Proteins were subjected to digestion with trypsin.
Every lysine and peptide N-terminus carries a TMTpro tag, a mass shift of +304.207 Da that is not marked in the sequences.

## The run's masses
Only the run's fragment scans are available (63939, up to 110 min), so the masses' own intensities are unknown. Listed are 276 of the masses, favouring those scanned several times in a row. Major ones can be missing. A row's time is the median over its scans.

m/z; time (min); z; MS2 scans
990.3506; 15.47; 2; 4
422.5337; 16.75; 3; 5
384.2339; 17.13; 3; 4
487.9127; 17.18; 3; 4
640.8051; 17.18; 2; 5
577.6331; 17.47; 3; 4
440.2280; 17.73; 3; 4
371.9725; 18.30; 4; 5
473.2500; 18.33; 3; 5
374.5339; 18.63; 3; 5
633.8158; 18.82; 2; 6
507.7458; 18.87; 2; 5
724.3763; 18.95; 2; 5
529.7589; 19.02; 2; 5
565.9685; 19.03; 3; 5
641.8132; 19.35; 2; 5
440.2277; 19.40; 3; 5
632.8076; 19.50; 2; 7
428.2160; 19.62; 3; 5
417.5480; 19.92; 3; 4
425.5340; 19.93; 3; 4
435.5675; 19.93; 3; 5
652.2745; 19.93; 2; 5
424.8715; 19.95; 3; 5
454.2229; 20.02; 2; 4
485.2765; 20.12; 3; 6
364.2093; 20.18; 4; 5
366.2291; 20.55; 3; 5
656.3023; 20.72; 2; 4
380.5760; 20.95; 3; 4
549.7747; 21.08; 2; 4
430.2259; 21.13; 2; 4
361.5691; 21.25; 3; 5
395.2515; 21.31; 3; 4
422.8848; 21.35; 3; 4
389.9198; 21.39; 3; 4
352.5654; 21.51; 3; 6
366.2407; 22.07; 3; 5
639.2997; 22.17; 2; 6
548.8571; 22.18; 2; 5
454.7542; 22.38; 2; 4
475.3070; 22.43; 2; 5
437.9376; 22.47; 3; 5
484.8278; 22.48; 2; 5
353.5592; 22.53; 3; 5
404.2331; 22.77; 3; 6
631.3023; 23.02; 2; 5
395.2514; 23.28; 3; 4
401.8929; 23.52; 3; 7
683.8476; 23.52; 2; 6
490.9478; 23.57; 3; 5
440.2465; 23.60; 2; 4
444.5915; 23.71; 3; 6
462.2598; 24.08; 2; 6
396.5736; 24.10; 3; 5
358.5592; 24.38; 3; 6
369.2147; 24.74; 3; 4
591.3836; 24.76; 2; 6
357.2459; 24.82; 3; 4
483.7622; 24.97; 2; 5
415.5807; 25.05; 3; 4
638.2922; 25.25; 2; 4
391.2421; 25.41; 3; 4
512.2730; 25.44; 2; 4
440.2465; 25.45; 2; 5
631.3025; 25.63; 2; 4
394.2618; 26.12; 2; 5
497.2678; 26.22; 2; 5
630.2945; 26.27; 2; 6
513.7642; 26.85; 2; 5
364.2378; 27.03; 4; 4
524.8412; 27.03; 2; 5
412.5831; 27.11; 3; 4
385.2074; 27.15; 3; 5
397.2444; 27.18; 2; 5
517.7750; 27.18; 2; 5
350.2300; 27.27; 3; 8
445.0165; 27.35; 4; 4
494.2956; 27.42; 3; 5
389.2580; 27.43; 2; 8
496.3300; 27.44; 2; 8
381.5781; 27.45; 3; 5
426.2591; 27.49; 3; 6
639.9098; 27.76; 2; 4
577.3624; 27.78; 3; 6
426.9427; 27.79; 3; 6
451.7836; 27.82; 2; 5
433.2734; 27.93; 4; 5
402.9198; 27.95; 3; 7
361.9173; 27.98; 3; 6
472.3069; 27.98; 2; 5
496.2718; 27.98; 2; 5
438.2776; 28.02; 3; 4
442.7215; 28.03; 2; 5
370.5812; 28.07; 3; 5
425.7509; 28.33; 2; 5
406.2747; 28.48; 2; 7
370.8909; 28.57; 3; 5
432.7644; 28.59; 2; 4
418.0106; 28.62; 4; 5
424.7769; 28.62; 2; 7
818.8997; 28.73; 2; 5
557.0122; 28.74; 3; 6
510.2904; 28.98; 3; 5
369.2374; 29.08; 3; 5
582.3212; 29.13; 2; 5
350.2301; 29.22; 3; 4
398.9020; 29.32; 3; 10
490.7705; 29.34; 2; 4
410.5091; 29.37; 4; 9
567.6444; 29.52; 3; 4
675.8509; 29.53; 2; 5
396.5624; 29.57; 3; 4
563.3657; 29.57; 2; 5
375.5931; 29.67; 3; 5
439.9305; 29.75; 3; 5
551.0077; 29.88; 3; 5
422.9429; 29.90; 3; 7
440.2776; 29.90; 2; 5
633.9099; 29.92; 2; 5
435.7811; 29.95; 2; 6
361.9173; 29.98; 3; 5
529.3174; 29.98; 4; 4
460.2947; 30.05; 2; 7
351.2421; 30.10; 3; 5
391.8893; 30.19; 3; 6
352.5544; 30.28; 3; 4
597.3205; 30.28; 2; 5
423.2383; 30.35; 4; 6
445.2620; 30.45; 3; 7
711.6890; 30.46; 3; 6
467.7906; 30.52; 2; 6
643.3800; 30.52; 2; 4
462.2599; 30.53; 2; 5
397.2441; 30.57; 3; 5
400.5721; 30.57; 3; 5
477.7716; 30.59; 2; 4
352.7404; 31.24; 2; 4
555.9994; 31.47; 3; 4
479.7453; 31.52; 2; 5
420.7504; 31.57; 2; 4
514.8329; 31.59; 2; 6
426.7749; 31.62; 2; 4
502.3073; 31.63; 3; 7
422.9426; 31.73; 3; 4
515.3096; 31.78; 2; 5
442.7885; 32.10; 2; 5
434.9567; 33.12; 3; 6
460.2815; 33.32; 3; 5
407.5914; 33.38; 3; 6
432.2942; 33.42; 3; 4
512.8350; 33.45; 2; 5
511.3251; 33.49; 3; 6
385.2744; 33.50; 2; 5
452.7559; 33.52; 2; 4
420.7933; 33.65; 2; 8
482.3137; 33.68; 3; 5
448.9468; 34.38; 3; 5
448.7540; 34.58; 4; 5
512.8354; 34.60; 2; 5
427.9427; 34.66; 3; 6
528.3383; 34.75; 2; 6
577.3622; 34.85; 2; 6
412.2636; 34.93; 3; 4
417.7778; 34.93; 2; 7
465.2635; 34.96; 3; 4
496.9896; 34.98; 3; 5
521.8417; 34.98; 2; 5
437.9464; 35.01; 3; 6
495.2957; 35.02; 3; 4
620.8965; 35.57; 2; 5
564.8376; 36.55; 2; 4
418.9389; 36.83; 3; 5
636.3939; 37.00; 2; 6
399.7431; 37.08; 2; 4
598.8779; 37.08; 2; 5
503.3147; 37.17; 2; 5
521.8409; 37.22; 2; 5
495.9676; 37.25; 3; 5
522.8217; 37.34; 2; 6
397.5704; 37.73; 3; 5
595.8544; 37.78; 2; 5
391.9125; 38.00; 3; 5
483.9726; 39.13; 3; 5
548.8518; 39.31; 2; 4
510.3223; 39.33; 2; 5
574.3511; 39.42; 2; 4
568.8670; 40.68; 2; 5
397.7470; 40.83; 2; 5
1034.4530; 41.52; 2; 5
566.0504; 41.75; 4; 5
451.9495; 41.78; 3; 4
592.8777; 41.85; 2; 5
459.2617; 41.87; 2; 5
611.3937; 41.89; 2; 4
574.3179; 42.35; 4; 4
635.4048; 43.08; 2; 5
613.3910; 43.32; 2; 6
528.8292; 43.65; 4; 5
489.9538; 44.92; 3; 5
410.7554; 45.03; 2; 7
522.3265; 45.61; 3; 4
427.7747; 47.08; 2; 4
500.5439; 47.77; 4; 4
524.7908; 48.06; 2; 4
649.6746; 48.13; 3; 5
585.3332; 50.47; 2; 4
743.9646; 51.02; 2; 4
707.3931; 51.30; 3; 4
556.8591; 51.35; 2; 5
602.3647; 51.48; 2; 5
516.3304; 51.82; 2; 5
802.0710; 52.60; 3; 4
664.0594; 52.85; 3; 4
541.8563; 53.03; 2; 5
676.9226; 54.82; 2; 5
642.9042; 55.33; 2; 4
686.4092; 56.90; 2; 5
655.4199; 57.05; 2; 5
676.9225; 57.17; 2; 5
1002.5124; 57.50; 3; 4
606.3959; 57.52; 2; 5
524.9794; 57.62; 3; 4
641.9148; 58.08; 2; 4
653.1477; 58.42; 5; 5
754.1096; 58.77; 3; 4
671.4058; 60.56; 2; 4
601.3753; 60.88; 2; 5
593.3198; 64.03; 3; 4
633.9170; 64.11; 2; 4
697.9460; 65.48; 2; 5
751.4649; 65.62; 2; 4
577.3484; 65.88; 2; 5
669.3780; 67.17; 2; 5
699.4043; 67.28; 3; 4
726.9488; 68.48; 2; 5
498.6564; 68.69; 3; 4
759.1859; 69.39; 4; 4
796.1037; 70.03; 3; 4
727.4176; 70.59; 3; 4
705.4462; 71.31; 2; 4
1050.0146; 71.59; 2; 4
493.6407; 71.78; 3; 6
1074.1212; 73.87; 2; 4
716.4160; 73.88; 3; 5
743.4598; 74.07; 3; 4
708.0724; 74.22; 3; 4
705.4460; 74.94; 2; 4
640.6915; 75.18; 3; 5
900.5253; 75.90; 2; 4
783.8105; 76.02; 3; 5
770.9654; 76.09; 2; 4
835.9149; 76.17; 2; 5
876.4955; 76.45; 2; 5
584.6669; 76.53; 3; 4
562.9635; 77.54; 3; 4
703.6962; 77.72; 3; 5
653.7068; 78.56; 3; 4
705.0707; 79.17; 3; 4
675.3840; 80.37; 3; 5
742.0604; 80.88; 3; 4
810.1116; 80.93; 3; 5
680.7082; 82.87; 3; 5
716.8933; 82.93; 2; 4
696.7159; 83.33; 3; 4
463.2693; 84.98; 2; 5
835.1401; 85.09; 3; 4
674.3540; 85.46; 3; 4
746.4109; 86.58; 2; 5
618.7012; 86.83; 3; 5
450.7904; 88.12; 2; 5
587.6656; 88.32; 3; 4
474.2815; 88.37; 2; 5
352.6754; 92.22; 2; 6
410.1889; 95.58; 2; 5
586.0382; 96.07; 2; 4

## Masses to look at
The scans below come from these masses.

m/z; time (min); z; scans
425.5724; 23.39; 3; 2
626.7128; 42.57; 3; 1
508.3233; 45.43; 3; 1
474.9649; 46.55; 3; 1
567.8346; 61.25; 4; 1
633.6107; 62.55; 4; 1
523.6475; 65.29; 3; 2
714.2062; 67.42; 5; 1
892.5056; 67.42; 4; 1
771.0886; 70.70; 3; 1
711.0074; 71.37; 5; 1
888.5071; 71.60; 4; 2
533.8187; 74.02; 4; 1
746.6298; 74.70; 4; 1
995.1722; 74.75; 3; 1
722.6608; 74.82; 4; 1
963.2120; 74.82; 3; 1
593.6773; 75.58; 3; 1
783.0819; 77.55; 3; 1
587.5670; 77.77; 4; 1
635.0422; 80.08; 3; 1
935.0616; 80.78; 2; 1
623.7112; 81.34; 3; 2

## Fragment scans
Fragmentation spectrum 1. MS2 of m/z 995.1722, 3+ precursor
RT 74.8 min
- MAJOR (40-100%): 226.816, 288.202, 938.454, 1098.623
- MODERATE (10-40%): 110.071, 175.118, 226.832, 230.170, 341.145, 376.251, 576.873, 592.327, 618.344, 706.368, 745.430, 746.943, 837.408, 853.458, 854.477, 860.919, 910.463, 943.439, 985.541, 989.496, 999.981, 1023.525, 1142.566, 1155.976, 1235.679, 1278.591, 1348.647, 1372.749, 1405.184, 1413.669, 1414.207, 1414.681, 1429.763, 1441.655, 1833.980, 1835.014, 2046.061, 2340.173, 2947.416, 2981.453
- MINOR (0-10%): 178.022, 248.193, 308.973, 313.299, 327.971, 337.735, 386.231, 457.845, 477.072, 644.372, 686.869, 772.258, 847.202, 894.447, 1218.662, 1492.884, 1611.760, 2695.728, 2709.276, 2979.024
Possible peptides: {"ASENMTPQDYIGHHLNNLQLDLR": "99%"}
Assigned peaks: 175.118: y1 +R; 288.202: y2 +L; 644.372: y5 +QLD; 985.541: y8 +NNL; 1098.623: y9 +L; 1235.679: y10 +H; 618.344: y10 2+; 1372.749: y11 +H; 686.869: y11 2+; 1429.763: y12 +G; 853.458: y14 2+ +YI; 2046.061: y17 +PQD; 1023.525: y17 2+; 376.251: b1 +A; 592.327: b3 +SE; 706.368: b4 +N; 837.408: b5 +M; 938.454: b6 +T; 1278.591: b9 +PQD; 1441.655: b10 +Y; 1611.760: b12 +IG; 943.439: b14 2+ +HH; 999.981: b15 2+ +L; 1348.647: b21 2+; 1405.184: b22 2+ +L; 854.477: y7-NH3; 1218.662: y10-NH3; 910.463: a6; 1413.669: a10; 989.496: p-NH3 3+; 341.145: PQD internal; 110.071: H immonium; 1414.681: a10 isotope

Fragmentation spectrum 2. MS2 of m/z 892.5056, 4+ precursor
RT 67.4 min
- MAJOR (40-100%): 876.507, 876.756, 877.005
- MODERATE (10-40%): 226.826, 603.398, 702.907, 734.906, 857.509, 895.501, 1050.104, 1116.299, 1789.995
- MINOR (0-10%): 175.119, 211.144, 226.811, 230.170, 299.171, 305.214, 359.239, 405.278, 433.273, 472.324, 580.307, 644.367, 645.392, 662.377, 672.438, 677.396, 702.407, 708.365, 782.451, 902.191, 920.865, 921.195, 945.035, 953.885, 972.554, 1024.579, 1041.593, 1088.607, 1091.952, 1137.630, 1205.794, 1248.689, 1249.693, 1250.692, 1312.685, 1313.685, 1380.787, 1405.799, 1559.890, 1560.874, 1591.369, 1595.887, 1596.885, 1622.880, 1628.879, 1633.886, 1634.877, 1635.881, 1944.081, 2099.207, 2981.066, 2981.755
Possible peptides: {"QM[Oxidation]QVGGKDPLVPEENDKTTVIALR": "99%"}
Assigned peaks: 175.119: y1 +R; 359.239: y3 +AL; 472.324: y4 +I; 672.438: y6 +TV; 1205.794: y8 +KT; 603.398: y8 2+; 782.451: y11 2+ +END; 1789.995: y13 +PE; 895.501: y13 2+; 945.035: y14 2+ +V; 2099.207: y16 +PL; 1050.104: y16 2+; 1380.787: y20 2+; 920.865: y20 3+; 953.885: y21 3+ +V; 433.273: b1 +Q; 580.307: b2 +M[Oxidation]; 708.365: b3 +Q; 677.396: b7 2+; 734.906: b8 2+ +D; 1041.593: y16-NH3 2+; 644.367: b3-CH4SO; 1595.887: b21-H2O 2+; 405.278: a1; 876.507: p-CH4SO 4+; 645.392: KDP internal; 662.377: NDK internal; 702.407: GKDP internal; 305.214: intact tag; 876.756: p-CH4SO 4+ isotope; 877.005: p-CH4SO 4+ 2nd isotope; 921.195: y20 3+ isotope

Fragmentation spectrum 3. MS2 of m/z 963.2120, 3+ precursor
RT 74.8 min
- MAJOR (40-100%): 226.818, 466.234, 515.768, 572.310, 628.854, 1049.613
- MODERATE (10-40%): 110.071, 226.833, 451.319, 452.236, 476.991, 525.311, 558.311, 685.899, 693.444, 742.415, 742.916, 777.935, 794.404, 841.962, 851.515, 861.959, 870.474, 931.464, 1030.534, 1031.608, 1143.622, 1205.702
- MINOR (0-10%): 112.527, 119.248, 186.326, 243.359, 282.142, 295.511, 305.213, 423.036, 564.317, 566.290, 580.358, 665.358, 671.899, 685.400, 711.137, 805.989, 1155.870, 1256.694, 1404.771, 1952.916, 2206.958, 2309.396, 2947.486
Possible peptides: {"MQTEHVILLNAQGVPTGTLEK": "99%"}
Assigned peaks: 451.319: y1 +K; 580.358: y2 +E; 693.444: y3 +L; 851.515: y5 +GT; 1049.613: y7 +PT; 525.311: y7 2+; 1205.702: y9 +GV; 564.317: b2 +MQ; 665.358: b3 +T; 794.404: b4 +E; 931.464: b5 +H; 466.234: b5 2+; 1030.534: b6 +V; 515.768: b6 2+; 1143.622: b7 +I; 572.310: b7 2+; 1256.694: b8 +L; 628.854: b8 2+; 685.400: b9 2+ +L; 742.415: b10 2+ +N; 777.935: b11 2+ +A; 841.962: b12 2+ +Q; 870.474: b13 2+ +G; 1031.608: y7-H2O; 861.959: b13-NH3 2+; 110.071: H immonium; 305.213: intact tag; 685.899: b9 2+ isotope; 742.916: b10 2+ isotope

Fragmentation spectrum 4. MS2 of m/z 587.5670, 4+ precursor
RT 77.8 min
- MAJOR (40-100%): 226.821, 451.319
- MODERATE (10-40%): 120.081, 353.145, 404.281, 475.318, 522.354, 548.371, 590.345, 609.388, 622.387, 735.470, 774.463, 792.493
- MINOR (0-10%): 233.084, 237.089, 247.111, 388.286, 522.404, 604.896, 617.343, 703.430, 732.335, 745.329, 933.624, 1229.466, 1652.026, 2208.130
Possible peptides: {"VAFLGPTNEDDAGFSAK": "99%"}
Assigned peaks: 451.319: y1 +K; 522.354: y2 +A; 609.388: y3 +S; 404.281: b1 +V; 475.318: b2 +A; 622.387: b3 +F; 735.470: b4 +L; 792.493: b5 +G; 120.081: F immonium

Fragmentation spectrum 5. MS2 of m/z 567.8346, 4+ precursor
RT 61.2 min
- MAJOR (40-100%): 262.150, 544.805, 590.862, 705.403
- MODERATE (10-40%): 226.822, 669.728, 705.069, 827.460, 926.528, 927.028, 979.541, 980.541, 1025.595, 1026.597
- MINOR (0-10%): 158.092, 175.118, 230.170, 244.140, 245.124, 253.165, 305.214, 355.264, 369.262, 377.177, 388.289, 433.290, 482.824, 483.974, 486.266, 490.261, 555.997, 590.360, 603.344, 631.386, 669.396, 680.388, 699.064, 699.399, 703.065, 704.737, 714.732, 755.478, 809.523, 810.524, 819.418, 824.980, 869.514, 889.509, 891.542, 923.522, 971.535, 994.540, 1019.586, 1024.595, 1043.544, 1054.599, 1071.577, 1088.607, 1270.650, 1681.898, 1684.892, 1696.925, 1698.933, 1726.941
Possible peptides: {"KQVTDLRSELLDSR": "99%"}
Assigned peaks: 175.118: y1 +R; 262.150: y2 +S; 377.177: y3 +D; 490.261: y4 +L; 603.344: y5 +L; 819.418: y7 +SE; 1088.607: y9 +LR; 544.805: y9 2+; 369.262: b1 2+ +K; 433.290: b2 2+ +Q; 482.824: b3 2+ +V; 590.862: b5 2+ +TD; 483.974: b7 3+ +LR; 555.997: b9 3+ +SE; 631.386: b11 3+ +LL; 669.728: b12 3+ +D; 158.092: y1-NH3; 244.140: y2-H2O; 245.124: y2-NH3; 1071.577: y9-NH3; 824.980: b9-NH3 2+; 486.266: TDLR internal; 305.214: intact tag

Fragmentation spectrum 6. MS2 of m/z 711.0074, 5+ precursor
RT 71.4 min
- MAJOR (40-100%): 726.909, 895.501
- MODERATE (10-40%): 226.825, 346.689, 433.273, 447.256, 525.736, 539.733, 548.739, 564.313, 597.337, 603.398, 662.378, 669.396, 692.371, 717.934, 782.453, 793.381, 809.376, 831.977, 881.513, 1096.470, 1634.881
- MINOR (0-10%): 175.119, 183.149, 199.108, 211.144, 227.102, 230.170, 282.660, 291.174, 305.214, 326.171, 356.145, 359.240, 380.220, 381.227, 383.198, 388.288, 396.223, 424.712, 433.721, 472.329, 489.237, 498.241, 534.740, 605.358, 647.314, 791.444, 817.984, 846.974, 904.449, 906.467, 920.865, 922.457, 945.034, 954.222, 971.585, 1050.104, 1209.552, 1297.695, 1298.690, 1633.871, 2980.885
Relative to scan 2, this peptide measures about 15.99 Da lighter. The peaks in common include scan 2's y1, y3, y8 2+, y11 2+, y13 2+, y14 2+, y16 2+ and y20 3+. Moved by the same mass, divided by the ion's charge: that scan's b2 to 564.313, b3 to 692.371, b7 2+ to 669.396, b8 2+ to 726.909.
Possible peptides: {"QMQVGGKDPLVPEENDKTTVIALR": "99%"}
Assigned peaks: 175.119: y1 +R; 359.240: y3 +AL; 603.398: y8 2+; 717.934: y10 2+ +ND; 782.453: y11 2+ +E; 846.974: y12 2+ +E; 895.501: y13 2+ +P; 597.337: y13 3+; 945.034: y14 2+ +V; 1050.104: y16 2+ +PL; 920.865: y20 3+; 433.273: b1 +Q; 564.313: b2 +M; 692.371: b3 +Q; 791.444: b4 +V; 669.396: b7 2+ +GGK; 726.909: b8 2+ +D; 831.977: b10 2+ +PL; 881.513: b11 2+ +V; 183.149: PL-CO internal; 199.108: PE-CO internal; 211.144: PL internal; 227.102: PE internal; 326.171: DPL internal; 356.145: PEE internal; 605.358: GKD internal; 662.378: NDK internal; 305.214: intact tag

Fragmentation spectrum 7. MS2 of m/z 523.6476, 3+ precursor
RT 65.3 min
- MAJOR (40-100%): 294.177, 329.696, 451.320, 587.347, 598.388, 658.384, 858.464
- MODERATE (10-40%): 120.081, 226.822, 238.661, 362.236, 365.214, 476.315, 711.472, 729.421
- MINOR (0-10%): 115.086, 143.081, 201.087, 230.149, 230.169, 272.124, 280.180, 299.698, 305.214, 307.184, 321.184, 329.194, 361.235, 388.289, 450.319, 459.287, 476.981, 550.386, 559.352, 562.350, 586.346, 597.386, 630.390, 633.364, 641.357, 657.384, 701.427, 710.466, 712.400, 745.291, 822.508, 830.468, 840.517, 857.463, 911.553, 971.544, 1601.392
Possible peptides: {"GPQAAEIFK": "99%"}
Assigned peaks: 451.320: y1 +K; 598.388: y2 +F; 299.698: y2 2+; 711.472: y3 +I; 840.517: y4 +E; 911.553: y5 +A; 362.236: b1 +G; 459.287: b2 +P; 587.347: b3 +Q; 658.384: b4 +A; 729.421: b5 +A; 858.464: b6 +E; 971.544: b7 +I; 822.508: y4-H2O; 641.357: b4-NH3; 712.400: b5-NH3; 559.352: a3; 630.390: a4; 701.427: a5; 830.468: a6; 115.086: AA-CO internal; 143.081: AA internal; 201.087: AE internal; 272.124: AAE internal; 120.081: F immonium; 305.214: intact tag

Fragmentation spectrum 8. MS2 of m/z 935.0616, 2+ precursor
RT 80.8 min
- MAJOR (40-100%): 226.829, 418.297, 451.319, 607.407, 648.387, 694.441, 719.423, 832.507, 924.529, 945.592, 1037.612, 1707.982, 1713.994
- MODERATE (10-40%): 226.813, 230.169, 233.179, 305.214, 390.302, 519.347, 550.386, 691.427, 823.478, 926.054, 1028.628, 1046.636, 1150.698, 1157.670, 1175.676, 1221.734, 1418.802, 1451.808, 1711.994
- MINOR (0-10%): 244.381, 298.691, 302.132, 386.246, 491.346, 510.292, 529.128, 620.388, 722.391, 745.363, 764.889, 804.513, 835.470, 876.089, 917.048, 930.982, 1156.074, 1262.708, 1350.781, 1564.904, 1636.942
Possible peptides: {"ITEAILTESGVK": "99%"}
Assigned peaks: 451.319: y1 +K; 550.386: y2 +V; 607.407: y3 +G; 694.441: y4 +S; 823.478: y5 +E; 924.529: y6 +T; 1037.612: y7 +L; 1150.698: y8 +I; 1221.734: y9 +A; 1350.781: y10 +E; 1451.808: y11 +T; 418.297: b1 +I; 519.347: b2 +T; 648.387: b3 +E; 719.423: b4 +A; 832.507: b5 +I; 945.592: b6 +L; 1046.636: b7 +T; 1175.676: b8 +E; 1262.708: b9 +S; 1418.802: b11 +GV; 1028.628: b7-H2O; 1157.670: b8-H2O; 390.302: a1; 491.346: a2; 620.388: a3; 691.427: a4; 804.513: a5; 926.054: p-H2O 2+; 302.132: TEA internal; 305.214: intact tag

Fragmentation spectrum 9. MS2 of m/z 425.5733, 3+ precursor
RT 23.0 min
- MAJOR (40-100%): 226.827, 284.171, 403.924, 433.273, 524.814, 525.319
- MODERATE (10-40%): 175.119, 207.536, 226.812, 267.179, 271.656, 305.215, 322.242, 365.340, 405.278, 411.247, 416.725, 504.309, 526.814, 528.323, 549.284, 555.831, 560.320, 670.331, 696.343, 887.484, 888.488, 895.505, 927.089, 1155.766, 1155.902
Possible peptides: no peptide assigned

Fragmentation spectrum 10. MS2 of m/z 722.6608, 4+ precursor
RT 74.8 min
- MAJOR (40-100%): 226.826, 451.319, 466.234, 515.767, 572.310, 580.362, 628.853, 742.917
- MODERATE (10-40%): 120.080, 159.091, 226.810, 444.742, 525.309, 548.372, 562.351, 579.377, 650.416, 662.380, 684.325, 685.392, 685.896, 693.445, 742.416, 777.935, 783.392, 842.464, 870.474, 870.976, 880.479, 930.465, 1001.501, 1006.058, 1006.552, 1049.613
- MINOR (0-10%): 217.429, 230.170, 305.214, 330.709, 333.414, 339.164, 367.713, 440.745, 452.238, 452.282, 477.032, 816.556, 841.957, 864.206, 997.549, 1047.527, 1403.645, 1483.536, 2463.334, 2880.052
The same neutral mass as scan 3, at another charge and at about the same time. Recurring here: that scan's b11 2+, b12 2+, b13 2+, y1, y2, y3, y7 and y7 2+.
Possible peptides: {"MQTEHVILLNAQGVPTGTLEK": "99%"}
Assigned peaks: 451.319: y1 +K; 580.362: y2 +E; 693.445: y3 +L; 1049.613: y7; 525.309: y7 2+; 466.234: b5 2+; 515.767: b6 2+ +V; 572.310: b7 2+ +I; 628.853: b8 2+ +L; 685.392: b9 2+ +L; 742.416: b10 2+ +N; 777.935: b11 2+ +A; 841.957: b12 2+ +Q; 870.474: b13 2+ +G; 562.351: y2-H2O; 305.214: intact tag; 742.917: b10 2+ isotope; 870.976: b13 2+ isotope

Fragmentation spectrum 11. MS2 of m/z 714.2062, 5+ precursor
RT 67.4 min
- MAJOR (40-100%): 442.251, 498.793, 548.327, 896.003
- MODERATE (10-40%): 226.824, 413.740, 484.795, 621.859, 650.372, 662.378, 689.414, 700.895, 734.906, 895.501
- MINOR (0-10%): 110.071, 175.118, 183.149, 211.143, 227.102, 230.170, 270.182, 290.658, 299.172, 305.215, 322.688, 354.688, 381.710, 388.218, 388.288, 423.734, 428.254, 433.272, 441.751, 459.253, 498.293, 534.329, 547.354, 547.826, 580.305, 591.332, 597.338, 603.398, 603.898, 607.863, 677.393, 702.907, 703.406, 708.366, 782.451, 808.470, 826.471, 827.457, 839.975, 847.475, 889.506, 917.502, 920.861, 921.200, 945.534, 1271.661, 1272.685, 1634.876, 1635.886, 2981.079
The same neutral mass as scan 2, in a different charge state and at about the same time. The peaks in common include scan 2's b3, b7 2+, b8 2+, y1, y8 2+, y11 2+, y13 2+ and y20 3+.
Possible peptides: {"QM[Oxidation]QVGGKDPLVPEENDKTTVIALR": "90%"}
Assigned peaks: 175.118: y1 +R; 603.398: y8 2+; 782.451: y11 2+ +END; 895.501: y13 2+ +PE; 597.338: y13 3+; 920.861: y20 3+; 433.272: b1 +Q; 580.305: b2 +M[Oxidation]; 708.366: b3 +Q; 677.393: b7 2+; 734.906: b8 2+ +D; 839.975: b10 2+ +PL; 889.506: b11 2+ +V; 305.215: intact tag; 603.898: y8 2+ isotope; 896.003: y13 2+ isotope; 921.200: y20 3+ isotope

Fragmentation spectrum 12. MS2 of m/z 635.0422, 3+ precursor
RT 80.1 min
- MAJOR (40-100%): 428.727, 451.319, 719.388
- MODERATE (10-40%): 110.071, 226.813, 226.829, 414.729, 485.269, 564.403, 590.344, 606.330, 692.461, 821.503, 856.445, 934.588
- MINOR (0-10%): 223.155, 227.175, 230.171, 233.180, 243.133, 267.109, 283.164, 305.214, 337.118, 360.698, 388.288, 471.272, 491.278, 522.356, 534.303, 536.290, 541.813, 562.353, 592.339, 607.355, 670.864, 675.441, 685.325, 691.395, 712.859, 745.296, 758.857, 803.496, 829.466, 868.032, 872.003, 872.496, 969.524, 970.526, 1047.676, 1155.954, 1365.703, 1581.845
Possible peptides: {"EGVEHLLEQIK": "99%"}
Assigned peaks: 451.319: y1 +K; 564.403: y2 +I; 692.461: y3 +Q; 821.503: y4 +E; 934.588: y5 +L; 1047.676: y6 +L; 491.278: b2 +EG; 590.344: b3 +V; 719.388: b4 +E; 856.445: b5 +H; 428.727: b5 2+; 969.524: b6 +L; 485.269: b6 2+; 541.813: b7 2+ +L; 606.330: b8 2+ +E; 675.441: y3-NH3; 803.496: y4-H2O; 562.353: a3; 691.395: a4; 227.175: LL internal; 243.133: LE internal; 267.109: EH internal; 110.071: H immonium; 305.214: intact tag; 970.526: b6 isotope

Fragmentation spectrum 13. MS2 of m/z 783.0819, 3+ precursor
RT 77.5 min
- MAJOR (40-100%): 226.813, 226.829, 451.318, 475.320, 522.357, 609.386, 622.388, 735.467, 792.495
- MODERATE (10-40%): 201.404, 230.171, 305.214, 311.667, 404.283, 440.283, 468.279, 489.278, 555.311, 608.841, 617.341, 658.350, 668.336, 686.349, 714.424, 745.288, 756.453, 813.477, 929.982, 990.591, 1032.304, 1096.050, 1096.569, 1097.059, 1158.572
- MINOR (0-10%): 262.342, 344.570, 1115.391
The same neutral mass as scan 4, in a different charge state and at about the same time. Shared peaks include scan 4's b1, b2, b3, b4, b5, y1, y2 and y3.
Possible peptides: {"VAFLGPTNEDDAGFSAK": "99%"}
Assigned peaks: 451.318: y1 +K; 522.357: y2 +A; 609.386: y3 +S; 756.453: y4 +F; 813.477: y5 +G; 404.283: b1 +V; 475.320: b2 +A; 622.388: b3 +F; 735.467: b4 +L; 792.495: b5 +G; 990.591: b7 +PT; 1096.569: y8-H2O; 305.214: intact tag

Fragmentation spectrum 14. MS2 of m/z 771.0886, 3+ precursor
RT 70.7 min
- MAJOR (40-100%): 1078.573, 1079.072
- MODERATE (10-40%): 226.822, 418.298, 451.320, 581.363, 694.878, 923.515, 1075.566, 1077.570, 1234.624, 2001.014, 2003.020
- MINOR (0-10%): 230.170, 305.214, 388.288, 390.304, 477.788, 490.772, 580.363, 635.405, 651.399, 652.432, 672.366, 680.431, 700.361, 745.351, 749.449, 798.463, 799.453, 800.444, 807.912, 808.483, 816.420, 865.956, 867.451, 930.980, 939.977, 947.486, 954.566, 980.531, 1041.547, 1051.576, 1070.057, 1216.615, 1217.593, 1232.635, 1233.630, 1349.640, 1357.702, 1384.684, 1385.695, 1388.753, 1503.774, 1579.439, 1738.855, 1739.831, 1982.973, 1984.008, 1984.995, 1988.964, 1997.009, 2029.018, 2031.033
Possible peptides: {"LYVQDGVYDRFAEK": "99%"}
Assigned peaks: 451.320: y1 +K; 580.363: y2 +E; 651.399: y3 +A; 798.463: y4 +F; 954.566: y5 +R; 477.788: y5 2+; 1388.753: y9; 694.878: y9 2+; 1503.774: y10 +D; 816.420: y11 2+ +Q; 865.956: y12 2+ +V; 947.486: y13 2+ +Y; 418.298: b1 +L; 581.363: b2 +Y; 680.431: b3 +V; 808.483: b4 +Q; 923.515: b5 +D; 980.531: b6 +G; 1357.702: b9 +VYD; 930.980: b13 2+; 1051.576: y6-H2O; 807.912: y11-NH3 2+; 390.304: a1; 652.432: a3; 305.214: intact tag

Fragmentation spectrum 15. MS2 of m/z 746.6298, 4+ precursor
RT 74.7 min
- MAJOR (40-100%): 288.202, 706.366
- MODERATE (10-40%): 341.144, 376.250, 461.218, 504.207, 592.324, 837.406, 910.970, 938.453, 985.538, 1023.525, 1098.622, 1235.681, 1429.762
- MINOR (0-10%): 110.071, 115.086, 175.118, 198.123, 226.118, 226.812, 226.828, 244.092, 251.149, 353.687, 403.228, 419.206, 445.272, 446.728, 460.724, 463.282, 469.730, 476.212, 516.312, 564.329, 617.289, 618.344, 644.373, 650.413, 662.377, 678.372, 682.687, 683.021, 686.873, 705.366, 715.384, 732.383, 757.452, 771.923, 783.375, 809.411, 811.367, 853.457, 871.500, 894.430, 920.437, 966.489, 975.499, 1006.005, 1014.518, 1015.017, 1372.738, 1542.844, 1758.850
The same neutral mass as scan 1, in a different charge state and at about the same time. Recurring here: that scan's y9, y10, y10 2+, y11, y11 2+, y12, y14 2+ and y17 2+.
Possible peptides: {"ASENMTPQDYIGHHLNNLQLDLR": "99%"}
Assigned peaks: 175.118: y1 +R; 288.202: y2 +L; 403.228: y3 +D; 516.312: y4 +L; 644.373: y5 +Q; 757.452: y6 +L; 871.500: y7 +N; 985.538: y8 +N; 1098.622: y9 +L; 1235.681: y10 +H; 618.344: y10 2+; 1372.738: y11 +H; 686.873: y11 2+; 1429.762: y12 +G; 715.384: y12 2+; 1542.844: y13 +I; 771.923: y13 2+; 853.457: y14 2+ +Y; 910.970: y15 2+ +D; 1023.525: y17 2+ +PQ; 682.687: y17 3+; 376.250: b1 +A; 463.282: b2 +S; 592.324: b3 +E; 706.366: b4 +N; 837.406: b5 +M; 938.453: b6 +T; 966.489: y16-NH3 2+; 1014.518: y17-H2O 2+; 1015.017: y17-NH3 2+; 445.272: b2-H2O; 920.437: b6-H2O; 564.329: a3; 678.372: a4; 809.411: a5; 198.123: PQ-CO internal; 226.118: PQ internal; 244.092: EN internal; 251.149: HL internal; 341.144: PQD internal; 504.207: PQDY internal; 617.289: PQDYI internal; 110.071: H immonium; 683.021: y17 3+ isotope

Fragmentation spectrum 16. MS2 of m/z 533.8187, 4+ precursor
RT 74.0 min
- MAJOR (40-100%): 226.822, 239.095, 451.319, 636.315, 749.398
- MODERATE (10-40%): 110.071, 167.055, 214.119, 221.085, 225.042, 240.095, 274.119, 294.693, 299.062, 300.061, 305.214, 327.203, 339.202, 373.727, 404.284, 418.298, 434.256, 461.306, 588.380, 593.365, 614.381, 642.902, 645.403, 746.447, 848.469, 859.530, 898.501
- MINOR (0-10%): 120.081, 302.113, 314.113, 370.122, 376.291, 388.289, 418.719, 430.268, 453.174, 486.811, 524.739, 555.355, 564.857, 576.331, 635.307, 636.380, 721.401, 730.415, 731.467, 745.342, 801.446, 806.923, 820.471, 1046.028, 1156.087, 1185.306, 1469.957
Possible peptides: {"ESDLVVGGVLITGHK": "99%"}
Assigned peaks: 451.319: y1 +K; 588.380: y2 +H; 294.693: y2 2+; 645.403: y3 +G; 746.447: y4 +T; 373.727: y4 2+; 859.530: y5 +I; 430.268: y5 2+; 486.811: y6 2+ +L; 564.857: y8 2+ +GV; 593.365: y9 2+ +G; 642.902: y10 2+ +V; 434.256: b1 +E; 636.315: b3 +SD; 749.398: b4 +L; 848.469: b5 +V; 721.401: a4; 820.471: a5; 214.119: VGG internal; 327.203: GGVL internal; 110.071: H immonium; 305.214: intact tag

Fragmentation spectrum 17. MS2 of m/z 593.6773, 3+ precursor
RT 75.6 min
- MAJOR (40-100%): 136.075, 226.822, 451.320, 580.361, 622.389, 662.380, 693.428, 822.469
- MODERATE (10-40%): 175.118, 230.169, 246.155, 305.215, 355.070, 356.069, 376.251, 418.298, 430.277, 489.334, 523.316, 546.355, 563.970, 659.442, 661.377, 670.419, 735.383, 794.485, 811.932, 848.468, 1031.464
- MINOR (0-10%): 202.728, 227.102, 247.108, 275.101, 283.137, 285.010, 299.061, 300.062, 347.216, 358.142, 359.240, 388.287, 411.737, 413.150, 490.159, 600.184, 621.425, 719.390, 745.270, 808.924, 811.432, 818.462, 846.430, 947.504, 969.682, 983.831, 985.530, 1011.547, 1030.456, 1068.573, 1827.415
Possible peptides: {"AFVAEYTLEK": "99%"}
Assigned peaks: 451.320: y1 +K; 580.361: y2 +E; 794.485: y4 +TL; 376.251: b1 +A; 523.316: b2 +F; 622.389: b3 +V; 693.428: b4 +A; 822.469: b5 +E; 985.530: b6 +Y; 1068.573: b7-H2O; 136.075: Y immonium; 305.215: intact tag

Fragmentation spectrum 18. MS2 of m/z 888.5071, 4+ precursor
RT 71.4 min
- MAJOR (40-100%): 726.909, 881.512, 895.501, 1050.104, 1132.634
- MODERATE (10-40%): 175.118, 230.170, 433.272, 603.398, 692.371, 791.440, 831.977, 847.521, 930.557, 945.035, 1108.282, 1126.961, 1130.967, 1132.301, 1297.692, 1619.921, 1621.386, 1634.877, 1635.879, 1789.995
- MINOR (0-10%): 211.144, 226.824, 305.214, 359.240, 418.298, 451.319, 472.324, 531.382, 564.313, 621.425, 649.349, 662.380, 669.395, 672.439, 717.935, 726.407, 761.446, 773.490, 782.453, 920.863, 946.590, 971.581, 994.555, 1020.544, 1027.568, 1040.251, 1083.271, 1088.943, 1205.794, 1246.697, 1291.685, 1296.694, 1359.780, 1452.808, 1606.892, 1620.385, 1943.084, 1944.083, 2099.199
The same neutral mass as scan 6, in a different charge state and at about the same time. The peaks in common include scan 6's y3, y8 2+, y10 2+, y11 2+, y13 2+, y14 2+, y16 2+ and y20 3+.
Possible peptides: {"QMQVGGKDPLVPEENDKTTVIALR": "99%"}
Assigned peaks: 175.118: y1 +R; 359.240: y3 +AL; 472.324: y4 +I; 672.439: y6 +TV; 773.490: y7 +T; 1205.794: y8 +K; 603.398: y8 2+; 717.935: y10 2+ +ND; 782.453: y11 2+ +E; 1789.995: y13 +PE; 895.501: y13 2+; 945.035: y14 2+ +V; 2099.199: y16 +PL; 1050.104: y16 2+; 920.863: y20 3+; 1040.251: y23 3+ +MQV; 433.272: b1 +Q; 564.313: b2 +M; 692.371: b3 +Q; 791.440: b4 +V; 669.395: b7 2+ +GGK; 1452.808: b8 +D; 726.909: b8 2+; 831.977: b10 2+ +PL; 881.512: b11 2+ +V; 994.555: b13 2+ +PE; 211.144: PL internal; 662.380: NDK internal; 305.214: intact tag
Further peaks fit a co-eluting peptide: IINGEVPEGLK [z=2] - 451.319: y1; 531.382: b2; 621.425: y3; 847.521: y5; 930.557: b6; 946.590: y6; 1246.697: y9; 1359.780: y10

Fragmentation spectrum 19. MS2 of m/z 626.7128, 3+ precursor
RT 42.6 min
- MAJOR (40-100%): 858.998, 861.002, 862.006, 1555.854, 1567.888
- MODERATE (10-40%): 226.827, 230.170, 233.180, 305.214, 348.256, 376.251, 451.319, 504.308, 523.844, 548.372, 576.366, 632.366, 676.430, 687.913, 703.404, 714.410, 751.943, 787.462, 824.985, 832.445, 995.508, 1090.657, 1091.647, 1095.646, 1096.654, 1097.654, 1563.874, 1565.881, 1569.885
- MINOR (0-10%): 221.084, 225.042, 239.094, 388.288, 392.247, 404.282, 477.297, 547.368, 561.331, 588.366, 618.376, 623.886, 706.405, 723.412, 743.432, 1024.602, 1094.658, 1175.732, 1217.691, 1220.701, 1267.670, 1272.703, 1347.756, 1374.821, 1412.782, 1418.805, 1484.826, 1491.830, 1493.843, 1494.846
Possible peptides: {"AQGAAEYKK": "99%"}
Assigned peaks: 451.319: y1 +K; 523.844: y3 2+ +YK; 1175.732: y4 +E; 588.366: y4 2+; 623.886: y5 2+ +A; 1374.821: y7 +GA; 687.913: y7 2+; 751.943: y8 2+ +Q; 376.251: b1 +A; 504.308: b2 +Q; 561.331: b3 +G; 632.366: b4 +A; 703.404: b5 +A; 832.445: b6 +E; 995.508: b7 +Y; 714.410: b8 2+ +K; 743.432: y8-NH3 2+; 348.256: a1; 305.214: intact tag

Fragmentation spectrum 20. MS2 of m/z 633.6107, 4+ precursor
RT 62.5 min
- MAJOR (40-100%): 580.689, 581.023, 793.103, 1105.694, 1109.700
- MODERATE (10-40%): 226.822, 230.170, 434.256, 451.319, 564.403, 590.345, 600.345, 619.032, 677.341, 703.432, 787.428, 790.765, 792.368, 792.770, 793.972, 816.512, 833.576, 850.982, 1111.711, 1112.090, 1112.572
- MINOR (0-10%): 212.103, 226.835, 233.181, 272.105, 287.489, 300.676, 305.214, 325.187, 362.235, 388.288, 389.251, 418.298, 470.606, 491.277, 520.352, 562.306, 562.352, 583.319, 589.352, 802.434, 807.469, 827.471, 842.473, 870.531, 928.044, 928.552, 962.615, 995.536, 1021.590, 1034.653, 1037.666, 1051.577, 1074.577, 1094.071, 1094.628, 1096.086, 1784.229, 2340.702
Possible peptides: {"GEADN[Deamidated]GRKGPLNLPNLTR": "90%"}
Assigned peaks: 389.251: y3 +LTR; 600.345: y5 +PN; 300.676: y5 2+; 827.471: y7 +NL; 1094.628: y10 +GPL; 870.531: y13 2+ +GRK; 580.689: y13 3+; 928.044: y14 2+ +N[Deamidated]; 619.032: y14 3+; 362.235: b1 +G; 491.277: b2 +E; 677.341: b4 +AD; 792.368: b5 +N[Deamidated]; 583.319: y5-NH3; 787.428: b10-H2O 2+; 325.187: PLN internal; 305.214: intact tag; 581.023: y13 3+ isotope; 928.552: y14 2+ isotope

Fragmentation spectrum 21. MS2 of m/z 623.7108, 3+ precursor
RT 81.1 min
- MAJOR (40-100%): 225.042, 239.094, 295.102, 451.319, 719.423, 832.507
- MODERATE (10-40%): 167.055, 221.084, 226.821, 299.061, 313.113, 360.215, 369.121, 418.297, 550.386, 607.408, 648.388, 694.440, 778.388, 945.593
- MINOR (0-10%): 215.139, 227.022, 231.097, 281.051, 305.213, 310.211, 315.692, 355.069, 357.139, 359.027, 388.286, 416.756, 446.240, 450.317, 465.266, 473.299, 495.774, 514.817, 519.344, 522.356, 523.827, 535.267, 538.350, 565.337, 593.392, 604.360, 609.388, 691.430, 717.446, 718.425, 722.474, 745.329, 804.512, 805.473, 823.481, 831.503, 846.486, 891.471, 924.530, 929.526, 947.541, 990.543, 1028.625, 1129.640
The same neutral mass as scan 8, at another charge and at about the same time. The peaks in common include scan 8's b5, b6, y1, y2, y3, y4, y5 and y6.
Possible peptides: {"ITEAILTESGVK": "99%"}
Assigned peaks: 451.319: y1 +K; 550.386: y2 +V; 607.408: y3 +G; 694.440: y4 +S; 823.481: y5 +E; 924.530: y6 +T; 418.297: b1 +I; 519.344: b2 +T; 648.388: b3 +E; 719.423: b4 +A; 832.507: b5 +I; 945.593: b6 +L; 805.473: y5-H2O; 1028.625: b7-H2O; 691.430: a4; 804.512: a5; 215.139: LT internal; 231.097: TE internal; 305.213: intact tag

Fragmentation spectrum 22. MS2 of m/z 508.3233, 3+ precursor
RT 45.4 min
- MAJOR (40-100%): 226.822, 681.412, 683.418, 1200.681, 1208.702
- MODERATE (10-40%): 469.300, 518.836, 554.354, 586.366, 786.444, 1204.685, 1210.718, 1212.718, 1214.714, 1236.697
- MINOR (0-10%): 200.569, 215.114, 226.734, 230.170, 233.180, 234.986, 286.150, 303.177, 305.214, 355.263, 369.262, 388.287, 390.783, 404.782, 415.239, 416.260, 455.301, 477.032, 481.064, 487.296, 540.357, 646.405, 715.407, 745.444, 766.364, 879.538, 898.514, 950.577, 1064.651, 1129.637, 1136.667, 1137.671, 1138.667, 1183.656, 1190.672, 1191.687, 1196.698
Possible peptides: {"KAEVAIAGR": "99%"}
Assigned peaks: 303.177: y3 +AGR; 416.260: y4 +I; 487.296: y5 +A; 586.366: y6 +V; 715.407: y7 +E; 786.444: y8 +A; 369.262: b1 2+ +K; 404.782: b2 2+ +A; 469.300: b3 2+ +E; 518.836: b4 2+ +V; 554.354: b5 2+ +A; 215.114: y2-NH3; 286.150: y3-NH3; 305.214: intact tag

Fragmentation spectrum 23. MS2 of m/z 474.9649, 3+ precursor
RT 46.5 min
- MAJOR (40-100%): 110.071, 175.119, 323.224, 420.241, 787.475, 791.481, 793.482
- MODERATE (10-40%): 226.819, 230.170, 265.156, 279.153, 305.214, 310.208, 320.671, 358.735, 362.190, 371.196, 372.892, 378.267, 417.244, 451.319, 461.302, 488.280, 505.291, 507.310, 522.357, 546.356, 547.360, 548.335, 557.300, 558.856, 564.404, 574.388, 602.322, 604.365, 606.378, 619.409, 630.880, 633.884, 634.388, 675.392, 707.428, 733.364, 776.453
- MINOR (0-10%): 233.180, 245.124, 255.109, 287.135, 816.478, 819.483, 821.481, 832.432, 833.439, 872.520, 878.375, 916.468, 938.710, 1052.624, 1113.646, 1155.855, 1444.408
Possible peptides: {"TTVTPPAK": "99%"}
Assigned peaks: 451.319: y1 +K; 522.357: y2 +A; 619.409: y3 +P; 310.208: y3 2+; 358.735: y4 2+ +P; 507.310: b2 +TT; 606.378: b3 +V; 707.428: b4 +T; 378.267: a1; 305.214: intact tag

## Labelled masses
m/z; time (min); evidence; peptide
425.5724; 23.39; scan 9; not assigned
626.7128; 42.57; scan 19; AQGAAEYKK
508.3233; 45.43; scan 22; KAEVAIAGR
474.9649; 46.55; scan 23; TTVTPPAK
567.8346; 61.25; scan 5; KQVTDLRSELLDSR
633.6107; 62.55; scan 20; GEADN[Deamidated]GRKGPLNLPNLTR
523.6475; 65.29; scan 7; GPQAAEIFK
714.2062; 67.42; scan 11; QM[Oxidation]QVGGKDPLVPEENDKTTVIALR
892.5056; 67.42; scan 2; QM[Oxidation]QVGGKDPLVPEENDKTTVIALR
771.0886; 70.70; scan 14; LYVQDGVYDRFAEK
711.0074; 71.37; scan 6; QMQVGGKDPLVPEENDKTTVIALR
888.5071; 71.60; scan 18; QMQVGGKDPLVPEENDKTTVIALR
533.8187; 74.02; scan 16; ESDLVVGGVLITGHK
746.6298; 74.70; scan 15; ASENMTPQDYIGHHLNNLQLDLR
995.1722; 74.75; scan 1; ASENMTPQDYIGHHLNNLQLDLR
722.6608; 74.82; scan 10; MQTEHVILLNAQGVPTGTLEK
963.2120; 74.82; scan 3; MQTEHVILLNAQGVPTGTLEK
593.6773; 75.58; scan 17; AFVAEYTLEK
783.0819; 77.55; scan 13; VAFLGPTNEDDAGFSAK
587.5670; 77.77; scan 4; VAFLGPTNEDDAGFSAK
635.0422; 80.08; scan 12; EGVEHLLEQIK
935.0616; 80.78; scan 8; ITEAILTESGVK
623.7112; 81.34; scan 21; ITEAILTESGVK